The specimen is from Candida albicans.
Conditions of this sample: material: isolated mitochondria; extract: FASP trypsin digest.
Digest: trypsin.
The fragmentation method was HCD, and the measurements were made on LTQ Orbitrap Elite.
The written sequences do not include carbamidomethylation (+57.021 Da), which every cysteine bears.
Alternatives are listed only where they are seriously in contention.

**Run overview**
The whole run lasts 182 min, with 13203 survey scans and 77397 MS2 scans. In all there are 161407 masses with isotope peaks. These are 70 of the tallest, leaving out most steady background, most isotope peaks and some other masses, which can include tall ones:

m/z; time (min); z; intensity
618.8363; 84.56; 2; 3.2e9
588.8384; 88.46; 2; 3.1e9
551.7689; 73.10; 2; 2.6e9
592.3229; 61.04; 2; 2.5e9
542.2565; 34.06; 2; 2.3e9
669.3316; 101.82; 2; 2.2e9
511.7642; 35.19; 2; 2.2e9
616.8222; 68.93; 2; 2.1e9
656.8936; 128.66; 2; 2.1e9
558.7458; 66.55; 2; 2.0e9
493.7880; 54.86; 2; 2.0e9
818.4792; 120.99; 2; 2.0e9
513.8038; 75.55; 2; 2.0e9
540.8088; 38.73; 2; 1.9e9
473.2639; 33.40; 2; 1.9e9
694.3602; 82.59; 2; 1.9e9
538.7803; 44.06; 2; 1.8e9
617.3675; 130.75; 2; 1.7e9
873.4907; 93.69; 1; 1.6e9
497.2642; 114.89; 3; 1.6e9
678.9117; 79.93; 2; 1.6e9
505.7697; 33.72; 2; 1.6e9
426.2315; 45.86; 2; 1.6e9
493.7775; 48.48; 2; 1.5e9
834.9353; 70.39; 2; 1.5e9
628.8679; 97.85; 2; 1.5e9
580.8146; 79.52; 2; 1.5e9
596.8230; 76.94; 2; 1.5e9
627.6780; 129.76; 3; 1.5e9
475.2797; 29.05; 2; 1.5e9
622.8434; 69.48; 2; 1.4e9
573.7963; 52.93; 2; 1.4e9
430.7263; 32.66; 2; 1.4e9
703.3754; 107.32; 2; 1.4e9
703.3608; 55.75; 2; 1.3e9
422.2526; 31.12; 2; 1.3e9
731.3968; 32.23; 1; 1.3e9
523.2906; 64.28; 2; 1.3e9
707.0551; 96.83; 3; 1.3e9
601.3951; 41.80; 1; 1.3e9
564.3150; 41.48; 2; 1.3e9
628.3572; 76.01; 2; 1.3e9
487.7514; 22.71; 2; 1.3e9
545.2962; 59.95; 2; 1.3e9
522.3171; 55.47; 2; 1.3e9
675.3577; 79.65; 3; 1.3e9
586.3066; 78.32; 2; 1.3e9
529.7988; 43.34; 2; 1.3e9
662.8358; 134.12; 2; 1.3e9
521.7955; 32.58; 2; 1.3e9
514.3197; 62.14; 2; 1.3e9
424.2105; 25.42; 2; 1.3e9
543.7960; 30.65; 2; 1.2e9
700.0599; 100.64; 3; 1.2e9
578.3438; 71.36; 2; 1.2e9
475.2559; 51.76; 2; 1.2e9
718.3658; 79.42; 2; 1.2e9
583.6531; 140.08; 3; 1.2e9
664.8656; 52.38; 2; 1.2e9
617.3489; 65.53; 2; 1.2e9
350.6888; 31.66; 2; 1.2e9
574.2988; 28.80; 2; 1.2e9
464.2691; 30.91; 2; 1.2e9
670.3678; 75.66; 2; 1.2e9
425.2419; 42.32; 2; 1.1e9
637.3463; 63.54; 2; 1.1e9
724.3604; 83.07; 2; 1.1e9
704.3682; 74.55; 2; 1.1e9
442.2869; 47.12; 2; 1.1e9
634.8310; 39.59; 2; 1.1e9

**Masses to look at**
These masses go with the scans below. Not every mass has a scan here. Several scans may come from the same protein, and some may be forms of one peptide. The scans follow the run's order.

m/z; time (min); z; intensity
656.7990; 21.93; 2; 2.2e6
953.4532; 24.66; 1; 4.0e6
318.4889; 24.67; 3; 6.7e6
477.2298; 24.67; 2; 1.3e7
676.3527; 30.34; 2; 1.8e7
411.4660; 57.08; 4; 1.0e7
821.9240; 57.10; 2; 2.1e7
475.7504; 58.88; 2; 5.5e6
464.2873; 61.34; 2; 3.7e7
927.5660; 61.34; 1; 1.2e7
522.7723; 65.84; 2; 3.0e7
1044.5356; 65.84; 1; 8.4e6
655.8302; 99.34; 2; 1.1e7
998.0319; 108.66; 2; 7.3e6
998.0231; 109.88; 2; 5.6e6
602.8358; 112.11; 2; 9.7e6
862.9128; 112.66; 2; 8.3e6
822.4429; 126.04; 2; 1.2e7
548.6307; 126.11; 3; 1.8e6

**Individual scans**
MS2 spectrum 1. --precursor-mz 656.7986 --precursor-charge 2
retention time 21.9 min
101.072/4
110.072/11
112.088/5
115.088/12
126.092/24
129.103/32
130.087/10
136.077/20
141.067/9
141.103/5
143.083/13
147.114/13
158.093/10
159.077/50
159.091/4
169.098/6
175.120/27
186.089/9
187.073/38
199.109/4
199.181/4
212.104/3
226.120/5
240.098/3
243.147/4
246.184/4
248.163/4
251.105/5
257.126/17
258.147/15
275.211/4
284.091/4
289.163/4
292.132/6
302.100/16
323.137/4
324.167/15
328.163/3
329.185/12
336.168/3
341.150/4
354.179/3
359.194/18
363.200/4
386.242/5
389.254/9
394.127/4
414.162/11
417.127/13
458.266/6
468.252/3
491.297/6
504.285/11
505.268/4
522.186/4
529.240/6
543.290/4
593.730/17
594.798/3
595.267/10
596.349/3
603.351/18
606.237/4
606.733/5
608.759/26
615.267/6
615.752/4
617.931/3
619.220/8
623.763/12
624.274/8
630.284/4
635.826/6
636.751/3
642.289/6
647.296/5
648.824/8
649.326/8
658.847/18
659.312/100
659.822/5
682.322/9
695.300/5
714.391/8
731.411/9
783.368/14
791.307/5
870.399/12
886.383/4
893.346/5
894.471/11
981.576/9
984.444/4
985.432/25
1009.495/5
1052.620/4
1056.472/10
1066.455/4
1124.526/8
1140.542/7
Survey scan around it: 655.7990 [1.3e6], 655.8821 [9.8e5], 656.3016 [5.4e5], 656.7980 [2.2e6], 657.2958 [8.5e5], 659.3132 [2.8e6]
Peptide candidates:
1. DADDYQVDNKK via the M+2 peak, probability 90%
Peak annotations:
147.11,y1
275.21,y2
389.25,y3
504.29,y4
603.35,y5
731.41,y6
894.47,y7
1009.50,y8
1124.53,y9
187.07,b2
302.10,b3
417.13,b4
129.10,y1-H2O
130.09,y1-NH3
714.39,y6-NH3
284.09,b3-H2O
159.08,a2
647.30,precursor-NH3^2
394.13,int(DDY)
522.19,int(DDYQ)
101.07,immonium Q
136.08,immonium Y

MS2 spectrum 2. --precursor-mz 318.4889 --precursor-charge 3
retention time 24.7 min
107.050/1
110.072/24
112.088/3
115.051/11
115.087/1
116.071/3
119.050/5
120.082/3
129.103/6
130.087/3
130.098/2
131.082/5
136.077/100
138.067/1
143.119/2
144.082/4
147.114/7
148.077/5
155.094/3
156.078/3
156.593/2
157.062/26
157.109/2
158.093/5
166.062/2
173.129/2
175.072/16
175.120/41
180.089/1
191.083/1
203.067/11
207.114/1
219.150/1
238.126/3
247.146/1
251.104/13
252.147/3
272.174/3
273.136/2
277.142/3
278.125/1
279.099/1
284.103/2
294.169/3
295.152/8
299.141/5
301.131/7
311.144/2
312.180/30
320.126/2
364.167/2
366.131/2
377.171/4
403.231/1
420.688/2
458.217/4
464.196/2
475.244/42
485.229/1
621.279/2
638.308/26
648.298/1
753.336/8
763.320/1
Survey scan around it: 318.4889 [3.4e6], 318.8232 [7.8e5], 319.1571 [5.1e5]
Peptide candidates:
1. ISDYYHR, probability 99%
Peak annotations:
175.12,y1
312.18,y2
156.59,y2^2
475.24,y3
238.13,y3^2
638.31,y4
753.34,y5
377.17,y5^2
420.69,y6^2
157.11,y1-H2O
158.09,y1-NH3
294.17,y2-H2O
295.15,y2-NH3
458.22,y3-NH3
621.28,y4-NH3
311.14,y4-NH3^2
173.13,a2
175.07,int(SD-CO)
203.07,int(SD)
251.10,int(DY-CO)
273.14,int(YH-CO)
279.10,int(DY)
301.13,int(YH)
366.13,int(SDY)
464.20,int(YYH)
110.07,immonium H
112.09,immonium R-NH3
136.08,immonium Y

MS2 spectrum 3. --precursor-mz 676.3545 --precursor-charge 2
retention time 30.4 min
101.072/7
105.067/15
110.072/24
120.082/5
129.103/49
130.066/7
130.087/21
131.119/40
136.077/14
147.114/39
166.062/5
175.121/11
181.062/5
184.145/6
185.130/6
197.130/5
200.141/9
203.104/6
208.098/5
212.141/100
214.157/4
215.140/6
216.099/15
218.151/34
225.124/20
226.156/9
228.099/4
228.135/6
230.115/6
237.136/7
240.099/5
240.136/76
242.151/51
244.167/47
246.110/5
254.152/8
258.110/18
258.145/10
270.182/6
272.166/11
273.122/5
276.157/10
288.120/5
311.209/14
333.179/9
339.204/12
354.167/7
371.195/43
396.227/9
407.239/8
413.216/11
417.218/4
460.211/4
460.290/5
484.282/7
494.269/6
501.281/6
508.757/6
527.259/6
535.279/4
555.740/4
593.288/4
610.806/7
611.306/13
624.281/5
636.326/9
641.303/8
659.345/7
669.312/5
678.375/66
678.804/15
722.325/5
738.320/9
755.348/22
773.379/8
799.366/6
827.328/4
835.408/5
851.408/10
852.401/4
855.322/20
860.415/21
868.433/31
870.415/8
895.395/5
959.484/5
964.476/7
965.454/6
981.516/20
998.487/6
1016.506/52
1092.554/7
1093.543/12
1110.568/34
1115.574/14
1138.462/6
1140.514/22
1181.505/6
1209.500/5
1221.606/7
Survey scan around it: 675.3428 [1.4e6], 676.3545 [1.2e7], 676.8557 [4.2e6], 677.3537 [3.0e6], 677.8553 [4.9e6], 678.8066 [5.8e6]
Peptide candidates:
1. IQEILNNNHEK, probability 99%
Peak annotations:
147.11,y1
276.16,y2
413.22,y3
527.26,y4
641.30,y5
755.35,y6
868.43,y7
981.52,y8
1110.57,y9
242.15,b2
371.20,b3
484.28,b4
129.10,y1-H2O
130.09,y1-NH3
258.15,y2-H2O
624.28,y5-NH3
738.32,y6-NH3
851.41,y7-NH3
1092.55,y9-H2O
1093.54,y9-NH3
610.81,y10-H2O^2
611.31,y10-NH3^2
225.12,b2-NH3
354.17,b3-NH3
214.16,a2
101.07,immonium Q
110.07,immonium H

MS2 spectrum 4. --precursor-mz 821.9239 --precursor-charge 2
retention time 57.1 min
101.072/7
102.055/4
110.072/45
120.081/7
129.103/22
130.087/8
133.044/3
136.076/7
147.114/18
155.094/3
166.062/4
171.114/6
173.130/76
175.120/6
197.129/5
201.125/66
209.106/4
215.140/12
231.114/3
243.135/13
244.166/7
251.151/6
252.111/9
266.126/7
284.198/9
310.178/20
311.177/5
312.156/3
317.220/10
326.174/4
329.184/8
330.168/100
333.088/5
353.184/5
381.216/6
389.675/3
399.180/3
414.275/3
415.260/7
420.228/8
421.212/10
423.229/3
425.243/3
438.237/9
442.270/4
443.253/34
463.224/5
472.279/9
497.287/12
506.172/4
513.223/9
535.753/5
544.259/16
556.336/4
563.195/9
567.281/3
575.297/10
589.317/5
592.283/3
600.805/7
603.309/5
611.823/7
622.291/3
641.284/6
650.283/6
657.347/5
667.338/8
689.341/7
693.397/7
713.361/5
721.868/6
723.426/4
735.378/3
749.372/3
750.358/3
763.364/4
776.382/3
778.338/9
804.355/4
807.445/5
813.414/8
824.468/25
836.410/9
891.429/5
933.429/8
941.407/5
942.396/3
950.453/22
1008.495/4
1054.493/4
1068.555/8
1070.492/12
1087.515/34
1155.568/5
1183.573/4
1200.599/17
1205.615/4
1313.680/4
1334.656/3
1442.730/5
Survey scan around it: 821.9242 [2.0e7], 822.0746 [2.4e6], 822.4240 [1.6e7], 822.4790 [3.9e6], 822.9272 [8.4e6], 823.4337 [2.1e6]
Peptide candidates:
1. SIEIIHNFNHQYK, probability 99%
Peak annotations:
147.11,y1
310.18,y2
438.24,y3
575.30,y4
689.34,y5
836.41,y6
950.45,y7
1087.52,y8
544.26,y8^2
1200.60,y9
600.81,y9^2
1313.68,y10
657.35,y10^2
1442.73,y11
721.87,y11^2
201.13,b2
330.17,b3
443.25,b4
556.34,b5
693.40,b6
807.45,b7
1068.56,b9
1205.62,b10
603.31,b10^2
667.34,b11^2
129.10,y1-H2O
130.09,y1-NH3
420.23,y3-H2O
421.21,y3-NH3
933.43,y7-NH3
1070.49,y8-NH3
535.75,y8-NH3^2
1183.57,y9-NH3
713.36,y11-NH3^2
312.16,b3-H2O
425.24,b4-H2O
173.13,a2
415.26,a4
813.41,precursor-NH3^2
215.14,int(IE-CO)
243.14,int(IE)
251.15,int(IH)
252.11,int(HN)
266.13,int(HQ)
399.18,int(HNF)
513.22,int(HNFN)
101.07,immonium Q
102.06,immonium E
110.07,immonium H
120.08,immonium F
136.08,immonium Y

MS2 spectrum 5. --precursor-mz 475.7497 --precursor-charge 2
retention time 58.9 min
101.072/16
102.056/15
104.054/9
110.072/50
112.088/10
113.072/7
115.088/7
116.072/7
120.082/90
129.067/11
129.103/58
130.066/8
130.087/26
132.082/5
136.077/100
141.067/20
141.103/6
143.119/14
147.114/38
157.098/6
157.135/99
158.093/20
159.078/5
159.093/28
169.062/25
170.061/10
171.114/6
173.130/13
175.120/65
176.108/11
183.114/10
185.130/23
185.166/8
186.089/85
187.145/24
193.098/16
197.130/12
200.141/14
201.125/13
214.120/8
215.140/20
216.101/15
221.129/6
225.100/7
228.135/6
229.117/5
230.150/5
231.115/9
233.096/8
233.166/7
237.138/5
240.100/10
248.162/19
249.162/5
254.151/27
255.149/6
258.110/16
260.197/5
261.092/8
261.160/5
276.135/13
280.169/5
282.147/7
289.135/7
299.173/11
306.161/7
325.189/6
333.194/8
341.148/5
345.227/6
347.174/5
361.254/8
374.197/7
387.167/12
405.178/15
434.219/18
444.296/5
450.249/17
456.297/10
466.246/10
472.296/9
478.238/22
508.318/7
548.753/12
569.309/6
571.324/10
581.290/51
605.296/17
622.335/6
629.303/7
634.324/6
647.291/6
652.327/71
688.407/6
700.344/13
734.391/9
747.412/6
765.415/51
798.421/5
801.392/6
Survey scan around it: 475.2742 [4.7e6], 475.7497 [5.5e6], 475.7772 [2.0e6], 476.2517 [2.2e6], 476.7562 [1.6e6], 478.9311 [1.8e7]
Peptide candidates:
1. ANIAFQMR, probability 99%
Peak annotations:
175.12,y1
306.16,y2
434.22,y3
581.29,y4
652.33,y5
765.42,y6
186.09,b2
299.17,b3
289.14,y2-NH3
169.06,b2-NH3
282.15,b3-NH3
158.09,a2
347.17,int(AFQ)
101.07,immonium Q
104.05,immonium M
112.09,immonium R-NH3
120.08,immonium F

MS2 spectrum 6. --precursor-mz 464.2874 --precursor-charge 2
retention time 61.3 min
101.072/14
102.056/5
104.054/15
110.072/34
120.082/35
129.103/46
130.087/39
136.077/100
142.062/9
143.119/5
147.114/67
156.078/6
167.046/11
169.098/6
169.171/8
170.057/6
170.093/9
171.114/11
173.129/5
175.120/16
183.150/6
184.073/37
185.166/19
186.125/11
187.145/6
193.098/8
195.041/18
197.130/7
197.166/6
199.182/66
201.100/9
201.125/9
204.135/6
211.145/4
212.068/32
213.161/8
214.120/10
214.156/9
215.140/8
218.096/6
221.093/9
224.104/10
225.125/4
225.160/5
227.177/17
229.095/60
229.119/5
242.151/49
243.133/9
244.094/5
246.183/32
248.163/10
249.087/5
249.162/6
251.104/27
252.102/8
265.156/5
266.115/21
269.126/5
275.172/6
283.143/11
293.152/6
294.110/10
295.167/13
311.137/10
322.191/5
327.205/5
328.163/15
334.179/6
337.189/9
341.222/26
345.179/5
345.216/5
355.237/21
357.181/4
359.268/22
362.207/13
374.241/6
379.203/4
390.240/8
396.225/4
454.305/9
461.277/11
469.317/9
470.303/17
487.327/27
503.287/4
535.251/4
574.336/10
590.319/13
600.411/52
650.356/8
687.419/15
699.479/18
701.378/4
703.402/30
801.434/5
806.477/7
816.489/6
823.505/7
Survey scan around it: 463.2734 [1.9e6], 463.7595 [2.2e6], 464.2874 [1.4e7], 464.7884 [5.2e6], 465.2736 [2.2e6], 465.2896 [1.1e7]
Peptide candidates:
1. NNVLQIVK, probability 99%
Peak annotations:
147.11,y1
246.18,y2
359.27,y3
487.33,y4
600.41,y5
699.48,y6
229.10,b2
328.16,b3
129.10,y1-H2O
130.09,y1-NH3
469.32,y4-H2O
470.30,y4-NH3
212.07,b2-NH3
311.14,b3-NH3
201.10,a2
327.21,int(NVL)
341.22,int(VLQ)
355.24,int(LQI)
454.31,int(VLQI)
101.07,immonium Q

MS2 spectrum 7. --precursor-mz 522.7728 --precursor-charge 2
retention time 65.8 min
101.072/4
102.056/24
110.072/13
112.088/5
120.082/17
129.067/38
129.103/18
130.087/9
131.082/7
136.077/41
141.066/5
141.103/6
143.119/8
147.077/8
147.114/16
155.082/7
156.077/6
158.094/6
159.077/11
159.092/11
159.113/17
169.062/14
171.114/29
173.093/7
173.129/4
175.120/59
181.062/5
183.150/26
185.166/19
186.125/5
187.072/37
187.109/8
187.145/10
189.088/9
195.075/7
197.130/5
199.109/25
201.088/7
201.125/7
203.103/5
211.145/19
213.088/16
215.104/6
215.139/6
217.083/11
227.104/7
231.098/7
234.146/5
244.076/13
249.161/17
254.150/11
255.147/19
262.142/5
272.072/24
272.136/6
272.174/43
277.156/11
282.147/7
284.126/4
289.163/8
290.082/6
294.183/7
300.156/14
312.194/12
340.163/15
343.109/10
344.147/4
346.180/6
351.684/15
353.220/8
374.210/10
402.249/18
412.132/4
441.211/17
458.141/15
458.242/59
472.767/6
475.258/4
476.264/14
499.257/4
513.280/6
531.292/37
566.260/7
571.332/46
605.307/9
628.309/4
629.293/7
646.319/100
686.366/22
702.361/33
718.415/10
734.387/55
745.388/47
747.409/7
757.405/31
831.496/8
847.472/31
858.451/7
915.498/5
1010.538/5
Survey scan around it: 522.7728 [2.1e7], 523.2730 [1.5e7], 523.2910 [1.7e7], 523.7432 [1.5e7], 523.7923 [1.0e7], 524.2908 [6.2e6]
Peptide candidates:
1. EGLVDELNR, probability 99%
Peak annotations:
175.12,y1
289.16,y2
402.25,y3
531.29,y4
646.32,y5
745.39,y6
915.50,y8
187.07,b2
300.16,b3
158.09,y1-NH3
272.14,y2-NH3
513.28,y4-H2O
628.31,y5-H2O
629.29,y5-NH3
169.06,b2-H2O
282.15,b3-H2O
102.06,a1
159.08,a2
344.15,int(VDE)
112.09,immonium R-NH3
Looks chimeric with: TPLYLPGER/2 at m/z 523.29, with b2 199.11, b3 312.19, y4 458.24, b4 475.26, y6 734.39, y7 847.47

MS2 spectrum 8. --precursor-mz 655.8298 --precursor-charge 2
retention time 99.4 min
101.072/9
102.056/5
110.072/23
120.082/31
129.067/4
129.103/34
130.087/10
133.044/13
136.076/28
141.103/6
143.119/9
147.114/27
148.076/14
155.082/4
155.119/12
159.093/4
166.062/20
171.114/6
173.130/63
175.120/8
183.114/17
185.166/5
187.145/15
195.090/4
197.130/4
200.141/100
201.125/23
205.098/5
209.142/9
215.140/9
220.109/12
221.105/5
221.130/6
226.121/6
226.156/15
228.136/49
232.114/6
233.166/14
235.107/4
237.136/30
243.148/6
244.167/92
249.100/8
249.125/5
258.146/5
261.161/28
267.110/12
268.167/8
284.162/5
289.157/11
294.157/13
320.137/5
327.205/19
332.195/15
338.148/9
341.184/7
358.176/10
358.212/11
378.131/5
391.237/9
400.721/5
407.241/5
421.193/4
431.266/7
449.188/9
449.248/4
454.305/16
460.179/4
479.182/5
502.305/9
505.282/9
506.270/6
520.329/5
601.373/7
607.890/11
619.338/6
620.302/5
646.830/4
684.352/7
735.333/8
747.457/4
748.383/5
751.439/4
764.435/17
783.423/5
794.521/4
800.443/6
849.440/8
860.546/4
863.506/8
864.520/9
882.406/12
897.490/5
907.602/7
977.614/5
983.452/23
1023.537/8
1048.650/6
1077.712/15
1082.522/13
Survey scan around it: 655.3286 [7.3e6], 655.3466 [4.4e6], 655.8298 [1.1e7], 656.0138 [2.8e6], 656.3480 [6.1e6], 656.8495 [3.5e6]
Peptide candidates:
1. NLVTFDDFNPK via the M+1 peak, probability 99%
Peak annotations:
147.11,y1
244.17,y2
358.21,y3
505.28,y4
620.30,y5
735.33,y6
882.41,y7
983.45,y8
1082.52,y9
228.14,b2
327.21,b3
129.10,y1-H2O
130.09,y1-NH3
226.16,y2-H2O
341.18,y3-NH3
200.14,a2
378.13,int(FDD)
479.18,int(TFDD)
120.08,immonium F

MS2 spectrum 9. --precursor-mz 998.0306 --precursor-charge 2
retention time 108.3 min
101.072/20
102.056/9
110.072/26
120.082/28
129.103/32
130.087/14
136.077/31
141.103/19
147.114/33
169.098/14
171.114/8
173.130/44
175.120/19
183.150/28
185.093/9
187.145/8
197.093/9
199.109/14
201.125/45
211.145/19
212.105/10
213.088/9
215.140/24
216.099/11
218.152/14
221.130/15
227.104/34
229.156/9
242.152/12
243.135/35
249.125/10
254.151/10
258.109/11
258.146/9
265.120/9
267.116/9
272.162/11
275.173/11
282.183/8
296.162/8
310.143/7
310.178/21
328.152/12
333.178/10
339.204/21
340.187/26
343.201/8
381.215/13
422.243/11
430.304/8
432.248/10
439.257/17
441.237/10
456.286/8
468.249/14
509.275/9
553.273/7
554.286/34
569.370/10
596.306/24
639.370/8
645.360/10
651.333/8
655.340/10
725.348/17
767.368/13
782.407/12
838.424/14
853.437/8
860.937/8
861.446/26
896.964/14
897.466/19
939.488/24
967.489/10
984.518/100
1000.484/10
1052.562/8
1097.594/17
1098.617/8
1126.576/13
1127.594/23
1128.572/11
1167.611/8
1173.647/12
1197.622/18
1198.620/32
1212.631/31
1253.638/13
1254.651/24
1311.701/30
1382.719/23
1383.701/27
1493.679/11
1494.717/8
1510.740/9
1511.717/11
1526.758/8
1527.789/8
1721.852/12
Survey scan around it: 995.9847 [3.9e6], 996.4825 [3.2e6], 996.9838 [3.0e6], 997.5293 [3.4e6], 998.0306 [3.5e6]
Peptide candidates:
1. IETPELVDIPNGAGGVVDAK via the M+1 peak, probability 98%
Peak annotations:
147.11,y1
218.15,y2
333.18,y3
432.25,y4
645.36,y7
984.52,y11
1097.59,y12
1212.63,y13
1311.70,y14
243.14,b2
441.24,b4
897.47,b8
129.10,y1-H2O
130.09,y1-NH3
201.13,y2-NH3
967.49,y11-NH3
215.14,a2
310.14,int(ETP-H2O)
328.15,int(ETP)
340.19,int(PEL)
439.26,int(PELV)
554.29,int(PELVD)
102.06,immonium E

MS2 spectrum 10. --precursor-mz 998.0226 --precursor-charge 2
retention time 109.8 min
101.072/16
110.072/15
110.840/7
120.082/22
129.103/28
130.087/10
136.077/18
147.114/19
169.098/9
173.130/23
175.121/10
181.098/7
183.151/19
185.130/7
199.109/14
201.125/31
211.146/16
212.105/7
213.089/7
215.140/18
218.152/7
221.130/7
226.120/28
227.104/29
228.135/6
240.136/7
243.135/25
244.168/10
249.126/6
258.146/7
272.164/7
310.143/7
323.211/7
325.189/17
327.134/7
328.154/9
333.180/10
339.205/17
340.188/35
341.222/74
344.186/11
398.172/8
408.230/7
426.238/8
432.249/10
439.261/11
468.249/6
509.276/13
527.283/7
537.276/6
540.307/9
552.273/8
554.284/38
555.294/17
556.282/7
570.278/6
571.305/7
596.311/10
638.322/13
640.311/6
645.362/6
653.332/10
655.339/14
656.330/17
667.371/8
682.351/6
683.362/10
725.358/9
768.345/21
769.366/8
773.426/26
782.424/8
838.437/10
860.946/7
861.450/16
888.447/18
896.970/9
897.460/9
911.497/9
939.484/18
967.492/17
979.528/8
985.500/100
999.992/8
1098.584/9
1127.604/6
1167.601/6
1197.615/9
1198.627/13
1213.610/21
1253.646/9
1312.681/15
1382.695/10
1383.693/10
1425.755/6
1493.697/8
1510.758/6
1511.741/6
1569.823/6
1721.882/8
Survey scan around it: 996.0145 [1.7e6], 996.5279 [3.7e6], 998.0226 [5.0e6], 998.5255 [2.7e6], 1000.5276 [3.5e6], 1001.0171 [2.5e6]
Peptide candidates:
1. IETPELVDIPN[Deamidated]GAGGVVDAK, probability 99%
Peak annotations:
147.11,y1
218.15,y2
333.18,y3
432.25,y4
645.36,y7
773.43,y9
888.45,y10
985.50,y11
1098.58,y12
1213.61,y13
1312.68,y14
1425.76,y15
243.14,b2
344.19,b3
570.28,b5
683.36,b6
782.42,b7
897.46,b8
129.10,y1-H2O
130.09,y1-NH3
201.13,y2-NH3
571.31,y6-NH3
967.49,y11-H2O
552.27,b5-H2O
215.14,a2
310.14,int(ETP-H2O)
328.15,int(ETP)
340.19,int(PEL)
398.17,int(PN[Deamidated]GAG)
554.28,int(PELVD)
667.37,int(PELVDI)

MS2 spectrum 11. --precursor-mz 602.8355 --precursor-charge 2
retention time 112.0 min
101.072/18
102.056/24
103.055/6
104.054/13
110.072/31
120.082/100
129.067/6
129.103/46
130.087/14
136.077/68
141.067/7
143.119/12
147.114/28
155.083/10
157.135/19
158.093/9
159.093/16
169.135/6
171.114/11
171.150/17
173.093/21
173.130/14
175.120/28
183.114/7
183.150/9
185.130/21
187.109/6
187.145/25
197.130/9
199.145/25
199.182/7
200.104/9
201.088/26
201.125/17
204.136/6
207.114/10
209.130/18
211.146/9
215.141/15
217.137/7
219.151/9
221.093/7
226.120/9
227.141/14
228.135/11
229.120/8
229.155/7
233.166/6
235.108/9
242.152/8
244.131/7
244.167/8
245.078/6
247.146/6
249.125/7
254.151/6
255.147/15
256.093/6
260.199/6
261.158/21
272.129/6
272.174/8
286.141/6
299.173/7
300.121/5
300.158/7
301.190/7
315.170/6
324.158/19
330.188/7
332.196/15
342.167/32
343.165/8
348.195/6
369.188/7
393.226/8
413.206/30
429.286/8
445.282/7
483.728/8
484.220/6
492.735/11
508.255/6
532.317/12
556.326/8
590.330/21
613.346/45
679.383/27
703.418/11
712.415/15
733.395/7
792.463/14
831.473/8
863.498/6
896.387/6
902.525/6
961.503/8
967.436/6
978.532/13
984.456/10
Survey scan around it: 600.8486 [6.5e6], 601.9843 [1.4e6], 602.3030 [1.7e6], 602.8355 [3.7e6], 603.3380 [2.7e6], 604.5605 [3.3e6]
Peptide candidates: none found

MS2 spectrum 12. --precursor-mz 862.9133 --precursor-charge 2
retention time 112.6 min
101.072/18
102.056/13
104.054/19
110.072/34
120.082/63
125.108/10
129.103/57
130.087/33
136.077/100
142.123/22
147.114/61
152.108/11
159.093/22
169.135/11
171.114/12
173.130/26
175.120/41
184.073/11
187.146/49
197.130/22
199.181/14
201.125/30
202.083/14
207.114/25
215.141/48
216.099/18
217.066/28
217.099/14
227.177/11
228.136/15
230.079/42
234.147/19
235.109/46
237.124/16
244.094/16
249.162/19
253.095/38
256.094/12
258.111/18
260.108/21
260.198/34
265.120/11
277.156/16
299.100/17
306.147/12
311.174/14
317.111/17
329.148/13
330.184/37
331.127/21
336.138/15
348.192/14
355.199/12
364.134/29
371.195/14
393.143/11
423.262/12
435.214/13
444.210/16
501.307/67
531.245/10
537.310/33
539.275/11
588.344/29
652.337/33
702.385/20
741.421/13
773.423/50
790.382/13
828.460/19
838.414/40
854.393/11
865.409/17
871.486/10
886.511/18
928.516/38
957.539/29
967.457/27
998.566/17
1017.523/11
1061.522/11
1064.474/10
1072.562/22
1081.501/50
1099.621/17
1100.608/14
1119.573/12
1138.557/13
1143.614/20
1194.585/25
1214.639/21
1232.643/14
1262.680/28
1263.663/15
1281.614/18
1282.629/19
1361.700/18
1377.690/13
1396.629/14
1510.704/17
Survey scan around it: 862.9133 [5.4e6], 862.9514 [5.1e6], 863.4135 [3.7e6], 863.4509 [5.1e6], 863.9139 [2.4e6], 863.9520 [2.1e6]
Peptide candidates:
1. LTNDSLNEWDNYLK, probability 99%
Peak annotations:
147.11,y1
260.20,y2
423.26,y3
537.31,y4
652.34,y5
838.41,y6
967.46,y7
1081.50,y8
1194.59,y9
1281.61,y10
1510.70,y12
215.14,b2
444.21,b4
531.25,b5
129.10,y1-H2O
130.09,y1-NH3
1064.47,y8-NH3
197.13,b2-H2O
311.17,b3-H2O
187.15,a2
854.39,precursor-NH3^2
299.10,int(NDS-H2O)
317.11,int(NDS)
331.13,int(TND)
393.14,int(DNY)
102.06,immonium E
136.08,immonium Y
159.09,immonium W

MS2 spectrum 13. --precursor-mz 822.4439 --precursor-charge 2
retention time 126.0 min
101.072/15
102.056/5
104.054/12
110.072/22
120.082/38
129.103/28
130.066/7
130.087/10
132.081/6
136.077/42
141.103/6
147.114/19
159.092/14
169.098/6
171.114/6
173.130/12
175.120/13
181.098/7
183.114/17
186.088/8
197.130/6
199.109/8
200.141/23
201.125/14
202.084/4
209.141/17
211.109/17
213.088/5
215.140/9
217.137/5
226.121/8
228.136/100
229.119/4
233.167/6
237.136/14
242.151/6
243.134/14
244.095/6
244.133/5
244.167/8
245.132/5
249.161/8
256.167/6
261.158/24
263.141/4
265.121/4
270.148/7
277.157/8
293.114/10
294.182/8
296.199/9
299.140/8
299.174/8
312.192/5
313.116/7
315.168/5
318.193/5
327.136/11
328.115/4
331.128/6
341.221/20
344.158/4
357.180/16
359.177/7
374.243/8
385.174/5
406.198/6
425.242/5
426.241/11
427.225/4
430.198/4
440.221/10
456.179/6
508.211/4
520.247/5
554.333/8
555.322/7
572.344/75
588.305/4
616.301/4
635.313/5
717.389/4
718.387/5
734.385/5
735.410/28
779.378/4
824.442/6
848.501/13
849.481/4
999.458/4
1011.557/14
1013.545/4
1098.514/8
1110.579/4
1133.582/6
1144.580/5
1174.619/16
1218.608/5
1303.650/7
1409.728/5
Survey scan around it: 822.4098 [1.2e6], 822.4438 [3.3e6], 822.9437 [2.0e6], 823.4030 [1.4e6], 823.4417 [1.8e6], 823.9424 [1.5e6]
Peptide candidates:
1. INLEYYLYPTINK, probability 99%
Peak annotations:
147.11,y1
261.16,y2
374.24,y3
572.34,y5
735.41,y6
848.50,y7
1011.56,y8
1174.62,y9
228.14,b2
341.22,b3
129.10,y1-H2O
130.09,y1-NH3
244.13,y2-NH3
554.33,y5-H2O
555.32,y5-NH3
718.39,y6-NH3
211.11,b2-NH3
616.30,b5-NH3
200.14,a2
171.11,int(PT-CO)
181.10,int(PT-H2O)
197.13,int(TI-H2O)
199.11,int(PT)
215.14,int(TI)
243.13,int(LE)
249.16,int(YL-CO)
265.12,int(EY-CO)
277.16,int(YL)
293.11,int(EY)
294.18,int(PTI-H2O)
299.14,int(YY-CO)
312.19,int(PTI)
327.14,int(YY)
357.18,int(NLE)
406.20,int(LEY)
426.24,int(PTIN)
440.22,int(YYL)
456.18,int(EYY)
520.25,int(NLEY)
102.06,immonium E
136.08,immonium Y

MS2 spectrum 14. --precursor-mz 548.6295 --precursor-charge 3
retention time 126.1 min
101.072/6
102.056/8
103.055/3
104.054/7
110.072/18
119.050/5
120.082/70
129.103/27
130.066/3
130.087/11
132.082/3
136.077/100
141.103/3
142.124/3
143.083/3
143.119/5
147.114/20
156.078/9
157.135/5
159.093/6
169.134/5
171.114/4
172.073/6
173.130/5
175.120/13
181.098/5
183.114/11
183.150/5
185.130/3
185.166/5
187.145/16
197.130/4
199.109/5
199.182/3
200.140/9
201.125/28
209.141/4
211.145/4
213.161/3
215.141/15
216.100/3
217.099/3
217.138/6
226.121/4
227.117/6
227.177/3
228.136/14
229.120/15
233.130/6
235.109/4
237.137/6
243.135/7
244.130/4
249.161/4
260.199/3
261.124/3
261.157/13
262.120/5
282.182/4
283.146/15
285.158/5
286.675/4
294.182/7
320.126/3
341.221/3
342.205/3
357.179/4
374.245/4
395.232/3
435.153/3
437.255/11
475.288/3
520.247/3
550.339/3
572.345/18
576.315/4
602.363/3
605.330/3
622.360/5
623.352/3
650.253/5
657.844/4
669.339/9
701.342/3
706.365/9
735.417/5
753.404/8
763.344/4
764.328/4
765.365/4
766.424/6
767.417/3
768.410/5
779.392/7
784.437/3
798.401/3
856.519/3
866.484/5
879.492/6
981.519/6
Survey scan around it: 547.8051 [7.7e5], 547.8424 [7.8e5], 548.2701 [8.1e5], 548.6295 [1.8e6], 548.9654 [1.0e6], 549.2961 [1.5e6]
The same neutral mass as scan 13, in a different charge state and at about the same time. Shared peaks include scan 13's b2, b3, y1, y2, y3, y5 and y6.
Peptide candidates:
1. INLEYYLYPTINK, probability 99%
Peak annotations:
147.11,y1
261.16,y2
374.25,y3
475.29,y4
572.35,y5
286.68,y5^2
735.42,y6
228.14,b2
341.22,b3
129.10,y1-H2O
130.09,y1-NH3
244.13,y2-NH3
200.14,a2
357.18,int(NLE)
520.25,int(NLEY)
102.06,immonium E
136.08,immonium Y
Looks chimeric with: LDLMQSFLK/2 at m/z 547.80, with b2 229.12, y2 260.20, b3 342.21, y5 622.36, y6 753.40, y7 866.48, y8 981.52

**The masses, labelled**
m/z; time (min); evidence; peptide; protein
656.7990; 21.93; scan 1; DADDYQVDNKK via the M+2 peak; Outer spore wall assembly protein SHE10 (A0A1D8PSW7)
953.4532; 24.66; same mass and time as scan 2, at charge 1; ISDYYHR; Outer spore wall assembly protein SHE10 (A0A1D8PSW7)
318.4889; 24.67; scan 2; ISDYYHR; Outer spore wall assembly protein SHE10 (A0A1D8PSW7)
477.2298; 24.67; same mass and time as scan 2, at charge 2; ISDYYHR; Outer spore wall assembly protein SHE10 (A0A1D8PSW7)
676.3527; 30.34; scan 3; IQEILNNNHEK; Outer spore wall assembly protein SHE10 (A0A1D8PSW7)
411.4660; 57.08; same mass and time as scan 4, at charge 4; SIEIIHNFNHQYK; Outer spore wall assembly protein SHE10 (A0A1D8PSW7)
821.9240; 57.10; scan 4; SIEIIHNFNHQYK; Outer spore wall assembly protein SHE10 (A0A1D8PSW7)
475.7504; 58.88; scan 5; ANIAFQMR; Outer spore wall assembly protein SHE10 (A0A1D8PSW7)
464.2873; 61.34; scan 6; NNVLQIVK; Outer spore wall assembly protein SHE10 (A0A1D8PSW7)
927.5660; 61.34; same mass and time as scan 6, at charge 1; NNVLQIVK; Outer spore wall assembly protein SHE10 (A0A1D8PSW7)
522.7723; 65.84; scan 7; EGLVDELNR; Outer spore wall assembly protein SHE10 (A0A1D8PSW7)
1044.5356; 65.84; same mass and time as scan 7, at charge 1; EGLVDELNR; Outer spore wall assembly protein SHE10 (A0A1D8PSW7)
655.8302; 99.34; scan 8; NLVTFDDFNPK via the M+1 peak; Outer spore wall assembly protein SHE10 (A0A1D8PSW7)
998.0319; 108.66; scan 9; IETPELVDIPNGAGGVVDAK via the M+1 peak; Outer spore wall assembly protein SHE10 (A0A1D8PSW7)
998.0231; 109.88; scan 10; IETPELVDIPN[Deamidated]GAGGVVDAK; Outer spore wall assembly protein SHE10 (A0A1D8PSW7)
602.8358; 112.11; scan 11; unknown; -
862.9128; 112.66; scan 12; LTNDSLNEWDNYLK; Outer spore wall assembly protein SHE10 (A0A1D8PSW7)
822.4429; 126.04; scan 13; INLEYYLYPTINK; Outer spore wall assembly protein SHE10 (A0A1D8PSW7)
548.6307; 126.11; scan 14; INLEYYLYPTINK; Outer spore wall assembly protein SHE10 (A0A1D8PSW7)

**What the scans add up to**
- Scans 1, 2, 3, 4, 5, 6, 7, 8, 9, 10, 12, 13 and 14: 11 peptides of Outer spore wall assembly protein SHE10 (CAALFM_CR05030WA, A0A1D8PSW7). These scans cover residues 84-103, 147-159, 210-220, 224-231, 540-550, 621-631, 637-650, 674-690 and 715-734 of its 970 residues.